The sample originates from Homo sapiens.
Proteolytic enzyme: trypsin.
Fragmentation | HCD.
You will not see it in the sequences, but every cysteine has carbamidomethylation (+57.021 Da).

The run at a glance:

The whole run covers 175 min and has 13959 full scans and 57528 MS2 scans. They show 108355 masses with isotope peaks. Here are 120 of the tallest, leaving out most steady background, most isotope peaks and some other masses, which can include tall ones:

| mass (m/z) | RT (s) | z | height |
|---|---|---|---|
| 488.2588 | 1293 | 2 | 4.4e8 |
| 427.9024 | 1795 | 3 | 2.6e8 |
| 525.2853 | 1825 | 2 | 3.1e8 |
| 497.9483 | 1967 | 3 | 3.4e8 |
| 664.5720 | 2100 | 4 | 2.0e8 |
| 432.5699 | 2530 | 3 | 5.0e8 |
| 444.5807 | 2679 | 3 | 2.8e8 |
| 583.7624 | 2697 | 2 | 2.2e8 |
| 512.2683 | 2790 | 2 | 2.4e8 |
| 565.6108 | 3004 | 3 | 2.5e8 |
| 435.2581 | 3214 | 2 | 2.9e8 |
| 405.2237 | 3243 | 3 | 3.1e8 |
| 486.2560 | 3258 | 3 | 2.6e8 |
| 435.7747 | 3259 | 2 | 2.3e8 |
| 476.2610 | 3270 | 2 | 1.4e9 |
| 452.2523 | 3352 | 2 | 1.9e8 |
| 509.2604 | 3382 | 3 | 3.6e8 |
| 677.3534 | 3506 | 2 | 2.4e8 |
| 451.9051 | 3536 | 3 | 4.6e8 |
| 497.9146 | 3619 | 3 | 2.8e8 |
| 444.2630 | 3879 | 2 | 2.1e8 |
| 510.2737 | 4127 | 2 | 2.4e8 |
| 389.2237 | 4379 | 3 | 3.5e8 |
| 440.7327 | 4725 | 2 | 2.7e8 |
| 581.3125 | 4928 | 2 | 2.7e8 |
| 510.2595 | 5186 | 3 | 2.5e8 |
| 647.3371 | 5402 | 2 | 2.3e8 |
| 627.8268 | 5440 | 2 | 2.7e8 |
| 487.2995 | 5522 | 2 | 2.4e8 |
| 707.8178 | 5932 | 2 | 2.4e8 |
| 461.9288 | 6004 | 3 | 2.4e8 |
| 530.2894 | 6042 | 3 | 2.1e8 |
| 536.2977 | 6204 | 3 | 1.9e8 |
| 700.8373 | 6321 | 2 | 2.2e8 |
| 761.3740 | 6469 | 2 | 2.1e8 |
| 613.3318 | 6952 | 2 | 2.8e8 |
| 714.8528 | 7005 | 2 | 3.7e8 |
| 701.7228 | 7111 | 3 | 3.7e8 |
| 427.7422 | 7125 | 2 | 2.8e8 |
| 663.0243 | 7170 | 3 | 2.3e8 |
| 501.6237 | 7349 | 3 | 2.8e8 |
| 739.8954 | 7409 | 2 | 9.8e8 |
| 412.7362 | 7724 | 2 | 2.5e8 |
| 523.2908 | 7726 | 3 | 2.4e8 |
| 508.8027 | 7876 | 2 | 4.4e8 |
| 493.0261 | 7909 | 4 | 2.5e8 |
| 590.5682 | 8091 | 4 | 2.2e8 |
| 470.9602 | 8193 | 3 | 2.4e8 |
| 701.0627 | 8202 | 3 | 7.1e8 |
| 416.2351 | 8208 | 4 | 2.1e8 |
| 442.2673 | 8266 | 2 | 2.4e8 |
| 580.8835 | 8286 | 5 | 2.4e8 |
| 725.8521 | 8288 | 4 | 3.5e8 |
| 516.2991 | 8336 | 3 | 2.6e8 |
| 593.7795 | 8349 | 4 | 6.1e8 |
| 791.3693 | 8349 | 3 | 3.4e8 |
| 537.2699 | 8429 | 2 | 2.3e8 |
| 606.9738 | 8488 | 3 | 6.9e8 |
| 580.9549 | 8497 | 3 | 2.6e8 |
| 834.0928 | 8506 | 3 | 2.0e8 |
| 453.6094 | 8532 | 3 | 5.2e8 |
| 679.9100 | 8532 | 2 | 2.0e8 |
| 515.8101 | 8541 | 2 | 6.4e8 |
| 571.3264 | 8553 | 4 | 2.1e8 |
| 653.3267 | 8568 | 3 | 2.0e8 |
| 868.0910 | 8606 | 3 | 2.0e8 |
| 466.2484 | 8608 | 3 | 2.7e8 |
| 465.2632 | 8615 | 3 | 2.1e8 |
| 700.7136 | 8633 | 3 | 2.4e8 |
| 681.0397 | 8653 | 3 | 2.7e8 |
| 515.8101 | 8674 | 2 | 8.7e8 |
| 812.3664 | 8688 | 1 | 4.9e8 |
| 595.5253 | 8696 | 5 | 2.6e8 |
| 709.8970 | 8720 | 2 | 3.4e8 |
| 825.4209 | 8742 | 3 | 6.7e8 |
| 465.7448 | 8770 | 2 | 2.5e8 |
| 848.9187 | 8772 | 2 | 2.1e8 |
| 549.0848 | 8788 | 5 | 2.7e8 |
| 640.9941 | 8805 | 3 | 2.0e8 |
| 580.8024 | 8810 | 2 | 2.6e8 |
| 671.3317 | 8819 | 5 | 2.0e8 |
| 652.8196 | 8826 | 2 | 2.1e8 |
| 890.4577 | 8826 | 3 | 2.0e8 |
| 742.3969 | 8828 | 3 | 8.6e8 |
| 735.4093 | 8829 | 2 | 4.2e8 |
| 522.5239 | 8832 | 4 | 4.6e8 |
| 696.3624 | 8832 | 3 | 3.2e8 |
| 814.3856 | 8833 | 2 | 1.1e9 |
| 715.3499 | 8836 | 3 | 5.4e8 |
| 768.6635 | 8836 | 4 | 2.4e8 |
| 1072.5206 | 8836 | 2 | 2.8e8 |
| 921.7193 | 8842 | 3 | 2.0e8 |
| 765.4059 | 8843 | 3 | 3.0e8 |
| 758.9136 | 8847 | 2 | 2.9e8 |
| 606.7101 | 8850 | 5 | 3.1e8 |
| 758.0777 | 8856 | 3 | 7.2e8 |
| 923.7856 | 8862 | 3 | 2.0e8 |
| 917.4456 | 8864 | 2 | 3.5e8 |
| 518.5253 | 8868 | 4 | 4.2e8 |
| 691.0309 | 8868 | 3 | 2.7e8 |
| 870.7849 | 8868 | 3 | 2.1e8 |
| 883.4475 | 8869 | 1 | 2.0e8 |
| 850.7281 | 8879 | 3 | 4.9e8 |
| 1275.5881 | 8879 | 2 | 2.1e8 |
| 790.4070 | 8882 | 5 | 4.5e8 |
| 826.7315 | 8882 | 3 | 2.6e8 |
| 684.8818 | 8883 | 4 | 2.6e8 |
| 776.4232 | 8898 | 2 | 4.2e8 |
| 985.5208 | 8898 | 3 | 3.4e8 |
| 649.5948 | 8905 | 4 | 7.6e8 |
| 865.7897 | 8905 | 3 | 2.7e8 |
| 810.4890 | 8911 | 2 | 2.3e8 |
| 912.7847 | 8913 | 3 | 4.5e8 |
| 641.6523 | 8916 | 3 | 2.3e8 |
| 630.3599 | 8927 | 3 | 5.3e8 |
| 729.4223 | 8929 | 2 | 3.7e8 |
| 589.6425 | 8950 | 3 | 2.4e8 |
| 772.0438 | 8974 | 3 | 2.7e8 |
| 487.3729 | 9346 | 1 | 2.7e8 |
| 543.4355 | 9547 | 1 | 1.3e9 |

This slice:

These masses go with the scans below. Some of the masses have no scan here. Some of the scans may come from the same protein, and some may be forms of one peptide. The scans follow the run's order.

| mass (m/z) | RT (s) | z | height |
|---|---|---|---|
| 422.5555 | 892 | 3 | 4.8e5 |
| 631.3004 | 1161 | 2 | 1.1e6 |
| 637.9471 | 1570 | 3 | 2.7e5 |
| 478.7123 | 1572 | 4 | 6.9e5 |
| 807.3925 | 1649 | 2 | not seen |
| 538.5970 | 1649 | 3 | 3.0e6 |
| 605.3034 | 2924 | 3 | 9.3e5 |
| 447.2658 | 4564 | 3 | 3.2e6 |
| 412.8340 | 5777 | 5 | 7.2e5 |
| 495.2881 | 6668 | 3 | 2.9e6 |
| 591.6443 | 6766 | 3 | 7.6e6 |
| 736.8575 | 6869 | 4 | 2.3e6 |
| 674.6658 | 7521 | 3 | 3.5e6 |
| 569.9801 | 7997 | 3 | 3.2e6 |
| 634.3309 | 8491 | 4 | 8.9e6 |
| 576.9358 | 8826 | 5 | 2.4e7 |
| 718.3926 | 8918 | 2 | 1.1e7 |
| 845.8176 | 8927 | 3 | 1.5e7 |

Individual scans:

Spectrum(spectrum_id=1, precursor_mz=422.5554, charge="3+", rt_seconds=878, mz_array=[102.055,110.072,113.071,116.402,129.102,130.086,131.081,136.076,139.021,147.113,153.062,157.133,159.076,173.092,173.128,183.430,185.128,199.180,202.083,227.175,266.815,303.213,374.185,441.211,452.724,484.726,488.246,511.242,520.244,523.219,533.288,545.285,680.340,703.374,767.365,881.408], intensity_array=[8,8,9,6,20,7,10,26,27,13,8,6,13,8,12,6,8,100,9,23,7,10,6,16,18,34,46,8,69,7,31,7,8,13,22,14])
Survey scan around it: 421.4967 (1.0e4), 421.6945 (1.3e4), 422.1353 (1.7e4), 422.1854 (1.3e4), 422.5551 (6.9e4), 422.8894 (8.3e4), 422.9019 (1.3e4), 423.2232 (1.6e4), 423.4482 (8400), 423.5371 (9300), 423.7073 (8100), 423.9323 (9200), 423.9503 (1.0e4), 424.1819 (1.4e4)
What each peak is: 147.113 -> y1, 303.213 -> y2, 680.340 -> y5, 767.365 -> y6, 881.408 -> y7, 441.211 -> y7++, 484.726 -> y8++, 520.244 -> y9++, 227.175 -> b2, 129.102 -> y1-H2O, 130.086 -> y1-NH3, 703.374 -> y6-CH4SO, 452.724 -> y8-CH4SO++, 488.246 -> y9-CH4SO++, 511.242 -> y9-H2O++, 199.180 -> a2, 131.081 -> internal-AS-CO, 157.133 -> internal-IA-CO, 159.076 -> internal-AS, 185.128 -> internal-IA, 202.083 -> internal-SN, 102.055 -> E immonium
Assignment: LIASNSTM[Oxidation]ERK
Posterior probability: 99%

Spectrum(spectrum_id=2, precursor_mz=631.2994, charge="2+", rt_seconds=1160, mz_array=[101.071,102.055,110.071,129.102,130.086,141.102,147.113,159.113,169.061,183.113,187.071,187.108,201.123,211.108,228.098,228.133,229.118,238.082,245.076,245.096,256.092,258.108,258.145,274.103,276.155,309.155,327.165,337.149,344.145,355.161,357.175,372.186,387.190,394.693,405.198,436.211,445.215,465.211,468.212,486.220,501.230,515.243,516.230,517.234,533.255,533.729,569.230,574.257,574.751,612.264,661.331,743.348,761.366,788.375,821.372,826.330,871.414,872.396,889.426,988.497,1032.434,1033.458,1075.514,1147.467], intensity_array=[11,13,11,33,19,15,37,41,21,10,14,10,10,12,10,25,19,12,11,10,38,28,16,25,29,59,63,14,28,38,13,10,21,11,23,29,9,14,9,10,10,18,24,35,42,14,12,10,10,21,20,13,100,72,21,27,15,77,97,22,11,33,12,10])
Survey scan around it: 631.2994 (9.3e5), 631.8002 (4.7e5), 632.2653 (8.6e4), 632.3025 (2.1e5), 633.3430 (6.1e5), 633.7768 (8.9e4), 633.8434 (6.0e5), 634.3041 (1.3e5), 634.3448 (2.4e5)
What each peak is: 147.113 -> y1, 276.155 -> y2, 405.198 -> y3, 533.255 -> y4, 761.366 -> y6, 889.426 -> y7, 445.215 -> y7++, 988.497 -> y8, 187.071 -> b2, 274.103 -> b3, 501.230 -> b5, 129.102 -> y1-H2O, 130.086 -> y1-NH3, 258.145 -> y2-H2O, 387.190 -> y3-H2O, 515.243 -> y4-H2O, 516.230 -> y4-NH3, 871.414 -> y7-H2O, 872.396 -> y7-NH3, 436.211 -> y7-H2O++, 169.061 -> b2-H2O, 256.092 -> b3-H2O, 355.161 -> b4-H2O, 612.264 -> b6-H2O, 102.055 -> a1, 159.113 -> internal-SV-CO, 187.108 -> internal-SV, 201.123 -> internal-EV-CO, 211.108 -> internal-EV-H2O, 228.133 -> internal-VQ, 229.118 -> internal-EV, 258.108 -> internal-QE, 357.175 -> internal-VQE, 372.186 -> internal-GSVQ, 486.220 -> internal-EVQE, 101.071 -> Q immonium
Assignment: EGSVQEVQEEK
Posterior probability: 99%

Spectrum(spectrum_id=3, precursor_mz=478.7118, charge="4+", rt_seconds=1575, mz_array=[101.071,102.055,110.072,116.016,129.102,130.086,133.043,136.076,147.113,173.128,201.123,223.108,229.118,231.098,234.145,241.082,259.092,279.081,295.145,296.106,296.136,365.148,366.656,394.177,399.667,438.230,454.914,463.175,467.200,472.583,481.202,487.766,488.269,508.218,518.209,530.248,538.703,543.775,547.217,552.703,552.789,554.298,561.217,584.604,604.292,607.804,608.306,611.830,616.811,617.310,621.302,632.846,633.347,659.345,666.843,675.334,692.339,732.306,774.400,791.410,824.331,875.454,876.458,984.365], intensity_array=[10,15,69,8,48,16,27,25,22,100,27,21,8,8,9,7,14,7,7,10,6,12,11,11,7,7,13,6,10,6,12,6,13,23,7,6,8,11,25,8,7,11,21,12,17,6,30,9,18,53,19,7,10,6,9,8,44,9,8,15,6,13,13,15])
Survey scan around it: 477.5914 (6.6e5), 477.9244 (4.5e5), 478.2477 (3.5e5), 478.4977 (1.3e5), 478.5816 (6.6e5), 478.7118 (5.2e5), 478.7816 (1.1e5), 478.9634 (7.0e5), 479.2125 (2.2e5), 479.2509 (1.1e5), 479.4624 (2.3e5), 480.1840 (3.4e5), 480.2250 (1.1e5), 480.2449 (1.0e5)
What each peak is: 147.113 -> y1, 234.145 -> y2, 394.177 -> y3, 508.218 -> y4, 621.302 -> y5, 692.339 -> y6, 791.410 -> y7, 543.775 -> y10++, 530.248 -> y14+++, 584.604 -> y15+++, 984.365 -> b8, 561.217 -> b9++, 129.102 -> y1-H2O, 130.086 -> y1-NH3, 463.175 -> b3-NH3, 552.703 -> b9-NH3++, 133.043 -> a1, 296.106 -> a2, 296.136 -> internal-TGH, 102.055 -> E immonium, 110.072 -> H immonium, 136.076 -> Y immonium
Assignment: CYRCGETGHVAINCSK
Posterior probability: 99%

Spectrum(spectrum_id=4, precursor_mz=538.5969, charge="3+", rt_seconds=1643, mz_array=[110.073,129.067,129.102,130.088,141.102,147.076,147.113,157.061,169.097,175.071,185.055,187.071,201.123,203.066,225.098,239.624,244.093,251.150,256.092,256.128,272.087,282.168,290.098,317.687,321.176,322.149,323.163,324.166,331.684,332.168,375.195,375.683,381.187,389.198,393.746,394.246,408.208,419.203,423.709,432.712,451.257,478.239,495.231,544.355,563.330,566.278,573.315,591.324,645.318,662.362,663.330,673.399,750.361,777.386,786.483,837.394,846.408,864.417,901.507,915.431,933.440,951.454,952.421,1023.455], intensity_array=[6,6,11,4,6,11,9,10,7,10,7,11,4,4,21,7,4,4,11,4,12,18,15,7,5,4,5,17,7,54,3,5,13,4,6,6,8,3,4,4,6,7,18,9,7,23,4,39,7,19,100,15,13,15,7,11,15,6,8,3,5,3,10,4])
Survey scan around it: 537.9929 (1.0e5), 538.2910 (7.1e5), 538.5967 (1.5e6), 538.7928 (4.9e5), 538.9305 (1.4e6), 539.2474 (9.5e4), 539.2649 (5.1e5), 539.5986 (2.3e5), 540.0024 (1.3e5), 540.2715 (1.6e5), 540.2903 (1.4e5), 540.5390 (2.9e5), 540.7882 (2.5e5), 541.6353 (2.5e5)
What each peak is: 147.113 -> y1, 321.176 -> y3, 408.208 -> y4, 566.278 -> y6, 663.330 -> y7, 332.168 -> y7++, 750.361 -> y8, 375.683 -> y8++, 837.394 -> y9, 419.203 -> y9++, 952.421 -> y10, 1023.455 -> y11, 225.098 -> b2, 324.166 -> b3, 381.187 -> b4, 478.239 -> b5, 239.624 -> b5++, 591.324 -> b6, 662.362 -> b7, 331.684 -> b7++, 777.386 -> b8, 389.198 -> b8++, 864.417 -> b9, 432.712 -> b9++, 951.454 -> b10, 129.102 -> y1-H2O, 130.088 -> y1-NH3, 645.318 -> y7-H2O, 323.163 -> y7-H2O++, 573.315 -> b6-H2O, 846.408 -> b9-H2O, 423.709 -> b9-H2O++, 933.440 -> b10-H2O, 563.330 -> a6, 141.102 -> internal-PA-CO, 147.076 -> internal-SS-CO, 157.061 -> internal-SS-H2O, 169.097 -> internal-PA, 175.071 -> internal-SS, 185.055 -> internal-DS-H2O, 187.071 -> internal-AD, 203.066 -> internal-DS, 256.128 -> internal-SPA, 272.087 -> internal-DSS-H2O, 290.098 -> internal-DSS, 110.073 -> H immonium
Assignment: SHVGPIADSSPASSSSK
Posterior probability: 99%

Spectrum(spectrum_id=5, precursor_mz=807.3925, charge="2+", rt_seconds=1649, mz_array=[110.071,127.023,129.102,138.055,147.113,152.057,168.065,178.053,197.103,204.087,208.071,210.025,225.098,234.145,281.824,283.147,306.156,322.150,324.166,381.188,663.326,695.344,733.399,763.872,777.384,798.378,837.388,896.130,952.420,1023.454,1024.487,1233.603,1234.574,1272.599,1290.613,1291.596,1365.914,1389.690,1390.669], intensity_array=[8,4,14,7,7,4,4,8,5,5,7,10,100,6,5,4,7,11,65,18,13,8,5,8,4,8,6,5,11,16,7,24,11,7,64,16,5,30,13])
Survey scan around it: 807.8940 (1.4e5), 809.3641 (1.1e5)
Same neutral mass as scan 4, at another charge and at about the same time. Recurring here: scan 4's b3, b4, b8, y1, y7, y9, y10 and y11.
What each peak is: 147.113 -> y1, 234.145 -> y2, 663.326 -> y7, 837.388 -> y9, 952.420 -> y10, 1023.454 -> y11, 1233.603 -> y13, 1290.613 -> y14, 1389.690 -> y15, 695.344 -> y15++, 763.872 -> y16++, 225.098 -> b2, 324.166 -> b3, 381.188 -> b4, 777.384 -> b8, 129.102 -> y1-H2O, 1272.599 -> y14-H2O, 306.156 -> b3-H2O, 197.103 -> a2, 798.378 -> p-H2O++, 110.071 -> H immonium
Assignment: SHVGPIADSSPASSSSK
Posterior probability: 99%

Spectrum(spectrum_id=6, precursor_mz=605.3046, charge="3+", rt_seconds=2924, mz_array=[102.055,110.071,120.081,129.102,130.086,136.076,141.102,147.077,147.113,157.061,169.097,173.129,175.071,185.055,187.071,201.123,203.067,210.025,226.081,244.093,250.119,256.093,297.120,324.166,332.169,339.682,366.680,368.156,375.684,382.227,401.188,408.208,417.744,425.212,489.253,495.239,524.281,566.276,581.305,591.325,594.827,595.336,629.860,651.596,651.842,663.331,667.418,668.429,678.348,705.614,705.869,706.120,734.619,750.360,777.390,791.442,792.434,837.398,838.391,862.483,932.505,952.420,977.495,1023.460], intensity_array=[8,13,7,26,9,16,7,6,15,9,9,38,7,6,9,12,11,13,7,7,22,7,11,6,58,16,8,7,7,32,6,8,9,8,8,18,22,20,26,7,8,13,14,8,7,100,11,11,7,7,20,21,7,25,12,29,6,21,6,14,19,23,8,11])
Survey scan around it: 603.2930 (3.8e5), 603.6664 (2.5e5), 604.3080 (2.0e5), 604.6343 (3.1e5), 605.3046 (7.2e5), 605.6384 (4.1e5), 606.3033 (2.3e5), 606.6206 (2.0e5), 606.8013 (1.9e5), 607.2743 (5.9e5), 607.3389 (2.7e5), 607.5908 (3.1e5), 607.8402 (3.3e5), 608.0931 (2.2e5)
Against scan 5, the neutral mass is about 200.12 Da heavier. The peaks in common include scan 5's y1, y7, y9, y10 and y11. Shifted by that mass: that scan's b2 to 425.212 (b4 here), b3 to 524.281 (b5 here), b4 to 581.305 (b6 here), b8 to 977.495 (b10 here).
What each peak is: 147.113 -> y1, 408.208 -> y4, 495.239 -> y5, 566.276 -> y6, 663.331 -> y7, 332.169 -> y7++, 750.360 -> y8, 375.684 -> y8++, 837.398 -> y9, 952.420 -> y10, 1023.460 -> y11, 201.123 -> b2, 425.212 -> b4, 524.281 -> b5, 581.305 -> b6, 678.348 -> b7, 339.682 -> b7++, 791.442 -> b8, 862.483 -> b9, 977.495 -> b10, 489.253 -> b10++, 129.102 -> y1-H2O, 130.086 -> y1-NH3, 366.680 -> y8-H2O++, 173.129 -> a2, 141.102 -> internal-PA-CO, 147.077 -> internal-SS-CO, 157.061 -> internal-SS-H2O, 169.097 -> internal-PA, 175.071 -> internal-SS, 185.055 -> internal-DS-H2O, 187.071 -> internal-AD, 203.067 -> internal-DS, 324.166 -> internal-SHV, 110.071 -> H immonium
Assignment: SISHVGPIADSSPASSSSK
Posterior probability: 90%

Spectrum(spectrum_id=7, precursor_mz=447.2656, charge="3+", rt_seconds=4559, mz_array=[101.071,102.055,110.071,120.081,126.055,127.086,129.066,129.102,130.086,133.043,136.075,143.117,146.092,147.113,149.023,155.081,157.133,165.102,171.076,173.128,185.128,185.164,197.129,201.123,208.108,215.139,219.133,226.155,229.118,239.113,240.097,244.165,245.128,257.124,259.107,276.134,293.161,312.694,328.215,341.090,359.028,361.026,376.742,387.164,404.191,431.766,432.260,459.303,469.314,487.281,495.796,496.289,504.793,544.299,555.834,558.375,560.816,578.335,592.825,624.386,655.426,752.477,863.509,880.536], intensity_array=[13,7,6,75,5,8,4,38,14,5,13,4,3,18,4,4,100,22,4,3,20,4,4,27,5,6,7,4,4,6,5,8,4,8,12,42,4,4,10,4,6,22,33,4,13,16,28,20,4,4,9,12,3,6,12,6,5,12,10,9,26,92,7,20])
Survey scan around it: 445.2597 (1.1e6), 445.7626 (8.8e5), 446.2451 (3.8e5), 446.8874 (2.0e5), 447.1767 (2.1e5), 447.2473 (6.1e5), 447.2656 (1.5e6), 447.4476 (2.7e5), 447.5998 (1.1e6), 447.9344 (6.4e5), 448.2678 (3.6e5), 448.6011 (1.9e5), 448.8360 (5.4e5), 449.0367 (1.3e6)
What each peak is: 147.113 -> y1, 459.303 -> y4, 558.375 -> y5, 655.426 -> y6, 328.215 -> y6++, 752.477 -> y7, 376.742 -> y7++, 880.536 -> y8, 578.335 -> y10++, 185.128 -> b2, 129.102 -> y1-H2O, 130.086 -> y1-NH3, 863.509 -> y8-NH3, 432.260 -> y8-NH3++, 496.289 -> y9-NH3++, 157.133 -> a2, 197.129 -> internal-PV, 257.124 -> internal-QQ, 276.134 -> internal-FQ, 404.191 -> internal-FQQ, 101.071 -> Q immonium, 120.081 -> F immonium
Assignment: AIFQQPPVGVRK
Posterior probability: 99%

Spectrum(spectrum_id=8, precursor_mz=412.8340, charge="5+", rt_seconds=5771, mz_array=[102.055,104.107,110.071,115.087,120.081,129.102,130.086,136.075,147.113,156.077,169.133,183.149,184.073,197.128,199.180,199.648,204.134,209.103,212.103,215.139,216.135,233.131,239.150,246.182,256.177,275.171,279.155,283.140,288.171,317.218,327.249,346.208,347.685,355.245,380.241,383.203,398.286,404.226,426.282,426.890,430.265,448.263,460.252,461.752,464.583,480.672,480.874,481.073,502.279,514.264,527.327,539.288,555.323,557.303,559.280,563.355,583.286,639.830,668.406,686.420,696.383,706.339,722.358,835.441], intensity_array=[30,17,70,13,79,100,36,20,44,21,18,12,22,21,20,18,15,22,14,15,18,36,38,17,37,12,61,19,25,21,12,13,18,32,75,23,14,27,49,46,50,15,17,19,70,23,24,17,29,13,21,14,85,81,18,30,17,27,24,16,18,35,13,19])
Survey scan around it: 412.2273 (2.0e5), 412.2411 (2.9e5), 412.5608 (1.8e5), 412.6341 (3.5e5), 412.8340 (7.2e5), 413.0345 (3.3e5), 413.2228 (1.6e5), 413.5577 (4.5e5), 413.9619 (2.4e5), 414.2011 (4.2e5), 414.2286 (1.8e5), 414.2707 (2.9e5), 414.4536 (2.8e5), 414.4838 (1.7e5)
What each peak is: 147.113 -> y1, 204.134 -> y2, 275.171 -> y3, 346.208 -> y4, 460.252 -> y5, 557.303 -> y6, 279.155 -> y6++, 347.685 -> y7++, 383.203 -> y8++, 583.286 -> y11++, 639.830 -> y12++, 426.890 -> y12+++, 464.583 -> y13+++, 502.279 -> y14+++, 256.177 -> b2, 355.245 -> b3, 426.282 -> b4, 555.323 -> b5, 668.406 -> b6, 129.102 -> y1-H2O, 130.086 -> y1-NH3, 239.150 -> b2-NH3, 120.081 -> b2-NH3++, 327.249 -> a3, 398.286 -> a4, 527.327 -> a5, 209.103 -> internal-AH, 212.103 -> internal-PN, 283.140 -> internal-PNA, 514.264 -> internal-LERD, 102.055 -> E immonium, 110.071 -> H immonium
Assignment: VRVAELLLERDAHPNAAGK picked at isotope +1
Posterior probability: 99%

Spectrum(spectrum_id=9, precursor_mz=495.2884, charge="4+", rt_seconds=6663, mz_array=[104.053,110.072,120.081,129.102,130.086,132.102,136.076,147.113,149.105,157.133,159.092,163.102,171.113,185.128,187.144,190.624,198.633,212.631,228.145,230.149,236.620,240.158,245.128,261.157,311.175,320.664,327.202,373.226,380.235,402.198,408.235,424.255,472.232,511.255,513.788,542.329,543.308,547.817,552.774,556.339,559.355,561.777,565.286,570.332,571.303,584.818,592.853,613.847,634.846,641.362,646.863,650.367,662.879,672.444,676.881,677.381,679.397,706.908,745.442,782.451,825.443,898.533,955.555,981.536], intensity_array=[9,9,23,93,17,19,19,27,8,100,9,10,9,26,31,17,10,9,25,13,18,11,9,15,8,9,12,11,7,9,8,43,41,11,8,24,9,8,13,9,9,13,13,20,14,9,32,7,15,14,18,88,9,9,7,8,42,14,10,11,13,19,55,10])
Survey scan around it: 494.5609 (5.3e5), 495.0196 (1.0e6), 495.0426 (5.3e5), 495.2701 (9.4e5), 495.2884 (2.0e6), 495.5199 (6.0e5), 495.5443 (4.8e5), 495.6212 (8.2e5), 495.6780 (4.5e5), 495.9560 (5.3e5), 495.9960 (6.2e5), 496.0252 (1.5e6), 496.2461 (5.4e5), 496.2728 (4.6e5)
What each peak is: -
Assignment: unidentified

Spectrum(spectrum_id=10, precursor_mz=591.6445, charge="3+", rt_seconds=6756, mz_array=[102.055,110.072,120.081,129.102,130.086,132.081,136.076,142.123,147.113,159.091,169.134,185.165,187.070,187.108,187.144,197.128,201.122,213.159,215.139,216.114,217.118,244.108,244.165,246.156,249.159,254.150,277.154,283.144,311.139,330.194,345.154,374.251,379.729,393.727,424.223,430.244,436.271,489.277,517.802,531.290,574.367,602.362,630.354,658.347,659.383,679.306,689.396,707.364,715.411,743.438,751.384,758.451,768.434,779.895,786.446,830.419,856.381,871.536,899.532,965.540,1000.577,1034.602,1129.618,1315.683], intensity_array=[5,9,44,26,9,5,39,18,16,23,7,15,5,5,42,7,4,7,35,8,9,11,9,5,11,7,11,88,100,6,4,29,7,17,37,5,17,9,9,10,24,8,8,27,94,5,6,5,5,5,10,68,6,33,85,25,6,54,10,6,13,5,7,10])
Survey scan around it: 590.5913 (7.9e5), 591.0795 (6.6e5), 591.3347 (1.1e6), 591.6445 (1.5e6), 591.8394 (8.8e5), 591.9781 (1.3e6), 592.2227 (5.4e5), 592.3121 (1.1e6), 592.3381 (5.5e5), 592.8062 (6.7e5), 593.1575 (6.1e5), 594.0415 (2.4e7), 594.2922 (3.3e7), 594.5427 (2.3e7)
What each peak is: 147.113 -> y1, 574.367 -> y5, 689.396 -> y6, 786.446 -> y7, 393.727 -> y7++, 899.532 -> y8, 1000.577 -> y9, 1129.618 -> y10, 1315.683 -> y12, 658.347 -> y12++, 751.384 -> y13++, 779.895 -> y14++, 830.419 -> y15++, 215.139 -> b2, 129.102 -> y1-H2O, 130.086 -> y1-NH3, 768.434 -> y7-H2O, 197.128 -> b2-H2O, 254.150 -> b3-H2O, 856.381 -> b8-H2O, 187.144 -> a2, 244.165 -> a3, 345.154 -> internal-TGW, 102.055 -> E immonium, 159.091 -> W immonium
Assignment: ITGWGEETLPDGRTLK
Posterior probability: 99%

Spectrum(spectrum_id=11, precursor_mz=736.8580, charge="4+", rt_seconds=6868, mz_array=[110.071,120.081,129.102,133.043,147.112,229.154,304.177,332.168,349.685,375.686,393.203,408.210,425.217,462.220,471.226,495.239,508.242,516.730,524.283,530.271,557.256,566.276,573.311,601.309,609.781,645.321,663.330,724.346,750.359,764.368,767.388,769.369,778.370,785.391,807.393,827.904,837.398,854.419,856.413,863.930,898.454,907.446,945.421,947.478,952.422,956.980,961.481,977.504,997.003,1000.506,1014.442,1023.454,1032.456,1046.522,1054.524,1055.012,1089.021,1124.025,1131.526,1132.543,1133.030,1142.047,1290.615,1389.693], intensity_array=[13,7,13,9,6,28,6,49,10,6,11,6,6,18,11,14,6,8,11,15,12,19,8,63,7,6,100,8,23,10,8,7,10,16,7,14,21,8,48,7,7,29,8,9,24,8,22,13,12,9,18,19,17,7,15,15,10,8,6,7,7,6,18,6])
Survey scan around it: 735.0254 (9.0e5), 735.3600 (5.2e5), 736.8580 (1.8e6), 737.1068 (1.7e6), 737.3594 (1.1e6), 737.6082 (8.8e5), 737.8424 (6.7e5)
Against scan 6, this peptide measures about 1130.51 Da heavier. The peaks in common include that scan's y6, y7, y7++, y8, y8++, y9, y10 and y11. Moved by the same mass, divided by the ion's charge: scan 6's b10++ to 1054.524 (b20++ here).
What each peak is: 147.112 -> y1, 408.210 -> y4, 495.239 -> y5, 566.276 -> y6, 663.330 -> y7, 332.168 -> y7++, 750.359 -> y8, 375.686 -> y8++, 837.398 -> y9, 952.422 -> y10, 1023.454 -> y11, 1290.615 -> y14, 1389.693 -> y15, 807.393 -> y17++, 863.930 -> y18++, 907.446 -> y19++, 956.980 -> y20++, 1000.506 -> y21++, 1124.025 -> y23++, 304.177 -> b2, 530.271 -> b4, 601.309 -> b5, 349.685 -> b6++, 785.391 -> b7, 393.203 -> b7++, 945.421 -> b8, 1032.456 -> b9, 516.730 -> b9++, 1131.526 -> b10, 609.781 -> b11++, 778.370 -> b14++, 827.904 -> b15++, 856.413 -> b16++, 961.481 -> b18++, 997.003 -> b19++, 1054.524 -> b20++, 129.102 -> y1-H2O, 645.321 -> y7-H2O, 898.454 -> y19-H2O++, 767.388 -> b7-H2O, 1014.442 -> b9-H2O, 557.256 -> b10-H2O++, 769.369 -> b14-H2O++, 1089.021 -> b21-H2O++, 1132.543 -> b22-H2O++, 1133.030 -> b22-NH3++, 573.311 -> a5, 425.217 -> internal-SISH, 110.071 -> H immonium, 120.081 -> F immonium, 133.043 -> C(cam) immonium
Assignment: RFPEAPSCSVSISHVGPIADSSPASSSSK
Posterior probability: 99%

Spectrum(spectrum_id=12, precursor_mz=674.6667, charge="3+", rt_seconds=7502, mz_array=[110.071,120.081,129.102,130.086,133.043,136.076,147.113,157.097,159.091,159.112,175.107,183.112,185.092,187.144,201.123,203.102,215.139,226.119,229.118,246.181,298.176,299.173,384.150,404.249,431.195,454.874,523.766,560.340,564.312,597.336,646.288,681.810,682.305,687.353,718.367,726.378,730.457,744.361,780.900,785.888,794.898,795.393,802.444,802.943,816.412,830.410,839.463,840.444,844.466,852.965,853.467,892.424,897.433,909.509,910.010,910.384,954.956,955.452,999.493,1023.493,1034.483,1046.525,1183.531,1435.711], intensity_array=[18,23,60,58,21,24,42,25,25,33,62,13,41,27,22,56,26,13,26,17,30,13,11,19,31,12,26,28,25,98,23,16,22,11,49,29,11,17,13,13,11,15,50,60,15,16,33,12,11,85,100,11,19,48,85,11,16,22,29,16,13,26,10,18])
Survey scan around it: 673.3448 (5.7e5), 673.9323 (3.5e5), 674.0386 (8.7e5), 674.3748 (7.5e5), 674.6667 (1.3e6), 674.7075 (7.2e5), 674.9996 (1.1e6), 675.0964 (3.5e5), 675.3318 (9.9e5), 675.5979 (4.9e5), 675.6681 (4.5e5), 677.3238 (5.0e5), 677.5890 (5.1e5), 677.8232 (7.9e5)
What each peak is: 215.139 -> y2, 597.336 -> y5, 299.173 -> y5++, 726.378 -> y6, 839.463 -> y7, 999.493 -> y8, 718.367 -> y12++, 897.433 -> y15++, 954.956 -> y16++, 229.118 -> b2, 1023.493 -> b9, 1183.531 -> b10, 201.123 -> a2, 133.043 -> C(cam) immonium, 955.452 -> y16++ isotope
Assignment: LDDDKPPEICLEPREPV
Posterior probability: 99%

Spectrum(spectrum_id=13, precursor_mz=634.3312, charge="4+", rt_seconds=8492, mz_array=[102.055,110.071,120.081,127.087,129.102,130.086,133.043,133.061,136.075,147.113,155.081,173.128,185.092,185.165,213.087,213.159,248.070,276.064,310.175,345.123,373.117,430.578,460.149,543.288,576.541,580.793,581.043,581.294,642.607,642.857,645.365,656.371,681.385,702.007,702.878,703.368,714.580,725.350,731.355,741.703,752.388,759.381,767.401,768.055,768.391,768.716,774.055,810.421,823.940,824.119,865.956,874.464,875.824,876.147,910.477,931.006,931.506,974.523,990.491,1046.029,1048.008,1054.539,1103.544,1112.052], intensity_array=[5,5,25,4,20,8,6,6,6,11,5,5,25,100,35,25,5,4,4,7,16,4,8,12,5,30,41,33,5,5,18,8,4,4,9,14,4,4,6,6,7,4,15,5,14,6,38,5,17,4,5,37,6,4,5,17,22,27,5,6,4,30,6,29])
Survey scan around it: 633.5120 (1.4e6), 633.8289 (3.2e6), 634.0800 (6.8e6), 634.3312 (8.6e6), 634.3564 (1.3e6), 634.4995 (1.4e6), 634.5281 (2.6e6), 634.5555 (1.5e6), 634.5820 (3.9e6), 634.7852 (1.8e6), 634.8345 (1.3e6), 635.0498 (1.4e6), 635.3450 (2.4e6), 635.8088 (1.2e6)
What each peak is: 147.113 -> y1, 645.365 -> y10++, 430.578 -> y10+++, 702.878 -> y11++, 767.401 -> y12++, 823.940 -> y13++, 874.464 -> y14++, 931.006 -> y15++, 974.523 -> y16++, 1054.539 -> y17++, 703.368 -> y17+++, 1112.052 -> y18++, 741.703 -> y18+++, 774.055 -> y19+++, 580.793 -> y19++++, 213.159 -> b2, 129.102 -> y1-H2O, 130.086 -> y1-NH3, 865.956 -> y14-NH3++, 1046.029 -> y17-NH3++, 1103.544 -> y18-NH3++, 185.165 -> a2, 185.092 -> internal-PD-CO, 213.087 -> internal-PD, 248.070 -> internal-CS, 276.064 -> internal-DC, 373.117 -> internal-PDC, 460.149 -> internal-PDCS, 102.055 -> E immonium, 110.071 -> H immonium, 120.081 -> F immonium, 133.043 -> C(cam) immonium, 136.075 -> Y immonium, 581.043 -> y19++++ isotope, 581.294 -> y19++++ 2nd isotope, 931.506 -> y15++ isotope
Assignment: VIPDCSLTLEDFLRYRHQAAK picked at isotope +2
Posterior probability: 99%

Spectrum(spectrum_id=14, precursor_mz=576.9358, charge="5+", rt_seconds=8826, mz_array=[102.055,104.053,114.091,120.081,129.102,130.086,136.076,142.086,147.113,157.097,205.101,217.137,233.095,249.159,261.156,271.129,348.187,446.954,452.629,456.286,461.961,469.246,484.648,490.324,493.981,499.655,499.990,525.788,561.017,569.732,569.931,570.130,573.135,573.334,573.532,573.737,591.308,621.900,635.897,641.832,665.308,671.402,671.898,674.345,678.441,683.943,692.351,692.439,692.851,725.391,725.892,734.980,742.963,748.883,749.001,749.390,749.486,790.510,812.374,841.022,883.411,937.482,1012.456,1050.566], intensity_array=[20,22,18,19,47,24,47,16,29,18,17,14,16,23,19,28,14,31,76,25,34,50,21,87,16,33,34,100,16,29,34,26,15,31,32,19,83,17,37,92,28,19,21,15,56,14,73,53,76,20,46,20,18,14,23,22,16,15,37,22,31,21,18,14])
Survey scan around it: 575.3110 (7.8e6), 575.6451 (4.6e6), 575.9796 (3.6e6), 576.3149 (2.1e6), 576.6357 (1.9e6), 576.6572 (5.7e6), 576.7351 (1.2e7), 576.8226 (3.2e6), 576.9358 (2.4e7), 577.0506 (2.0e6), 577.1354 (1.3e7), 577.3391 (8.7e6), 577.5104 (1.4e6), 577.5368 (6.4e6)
What each peak is: 749.390 -> y12++, 573.334 -> p-H2O^5, 573.532 -> p-NH3^5, 120.081 -> F immonium, 136.076 -> Y immonium, 573.737 -> p-NH3^5 isotope
Assignment: TLLTVNILVFVGIVLFSVYCRLQGR
Posterior probability: 25%
Lower-ranked matches: LIVVTLAVCWMPNQIRRIMAAAKPK picked at isotope +1 [10%]; something else [65%]

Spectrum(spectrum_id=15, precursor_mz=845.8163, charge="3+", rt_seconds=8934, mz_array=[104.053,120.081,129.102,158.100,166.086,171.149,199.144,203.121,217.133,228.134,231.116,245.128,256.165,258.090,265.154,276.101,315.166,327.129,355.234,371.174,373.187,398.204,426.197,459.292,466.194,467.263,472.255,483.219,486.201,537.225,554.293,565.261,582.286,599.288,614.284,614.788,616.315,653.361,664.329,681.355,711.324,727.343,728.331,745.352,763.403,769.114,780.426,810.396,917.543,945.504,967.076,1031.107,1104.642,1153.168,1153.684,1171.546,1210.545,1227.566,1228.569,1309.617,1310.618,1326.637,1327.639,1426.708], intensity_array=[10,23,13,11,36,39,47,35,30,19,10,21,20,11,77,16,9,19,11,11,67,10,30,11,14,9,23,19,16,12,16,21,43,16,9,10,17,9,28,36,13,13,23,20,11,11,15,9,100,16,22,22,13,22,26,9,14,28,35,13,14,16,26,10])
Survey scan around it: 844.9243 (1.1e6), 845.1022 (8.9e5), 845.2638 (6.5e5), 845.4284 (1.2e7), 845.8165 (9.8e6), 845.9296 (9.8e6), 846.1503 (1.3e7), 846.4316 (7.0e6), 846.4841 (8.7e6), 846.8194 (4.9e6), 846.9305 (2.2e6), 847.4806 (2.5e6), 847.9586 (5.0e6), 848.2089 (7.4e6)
What each peak is: 459.292 -> y4, 917.543 -> y16++, 967.076 -> y17++, 1031.107 -> y18++, 1104.642 -> y19++, 1153.168 -> y20++, 769.114 -> y20+++, 231.116 -> b2, 129.102 -> y1-H2O, 203.121 -> a2, 104.053 -> M immonium, 120.081 -> F immonium
Assignment: MVPFQVPEILRTPLENLVLQAK
Posterior probability: 90%

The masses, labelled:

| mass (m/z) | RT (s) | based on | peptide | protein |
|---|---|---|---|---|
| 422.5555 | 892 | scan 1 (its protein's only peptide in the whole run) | LIASNSTM[Oxidation]ERK | ACTL6B (rests on one peptide) |
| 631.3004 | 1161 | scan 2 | EGSVQEVQEEK | PHF24 |
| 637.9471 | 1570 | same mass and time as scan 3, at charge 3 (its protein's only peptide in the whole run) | CYRCGETGHVAINCSK | CNBP (rests on one peptide) |
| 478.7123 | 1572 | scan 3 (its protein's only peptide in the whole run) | CYRCGETGHVAINCSK | CNBP (rests on one peptide) |
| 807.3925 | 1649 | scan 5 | SHVGPIADSSPASSSSK | PHF24 |
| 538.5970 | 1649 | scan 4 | SHVGPIADSSPASSSSK | PHF24 |
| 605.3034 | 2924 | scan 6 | SISHVGPIADSSPASSSSK | PHF24 |
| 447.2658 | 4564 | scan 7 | AIFQQPPVGVRK | DHX30 |
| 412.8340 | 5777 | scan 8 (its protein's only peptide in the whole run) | VRVAELLLERDAHPNAAGK picked at isotope +1 | ANK1 (rests on one peptide) |
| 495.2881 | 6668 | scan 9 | no label | - |
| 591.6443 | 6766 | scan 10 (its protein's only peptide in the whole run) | ITGWGEETLPDGRTLK | TINAGL1 (rests on one peptide) |
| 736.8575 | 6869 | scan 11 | RFPEAPSCSVSISHVGPIADSSPASSSSK | PHF24 |
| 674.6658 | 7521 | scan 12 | LDDDKPPEICLEPREPV | PHF24 |
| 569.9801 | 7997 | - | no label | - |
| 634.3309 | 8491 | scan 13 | VIPDCSLTLEDFLRYRHQAAK picked at isotope +2 | PHF24 |
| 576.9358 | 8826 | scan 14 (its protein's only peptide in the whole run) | TLLTVNILVFVGIVLFSVYCRLQGR (only a guess) | GALNT9, if the peptide is right (rests on one peptide) |
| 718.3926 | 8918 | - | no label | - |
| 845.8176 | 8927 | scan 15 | MVPFQVPEILRTPLENLVLQAK | DHX30 |

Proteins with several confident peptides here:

- Scans 2, 4, 5, 6, 11, 12 and 13: 6 peptides of PHD finger protein 24 (PHF24, Q9UPV7). These scans cover residues 49-59, 111-127, 212-232 and 327-355 of its 400 residues.
- Scans 7 and 15: 2 peptides of ATP-dependent RNA helicase DHX30 (DHX30, Q7L2E3). These scans cover residues 715-726 and 803-824 of its 1194 residues.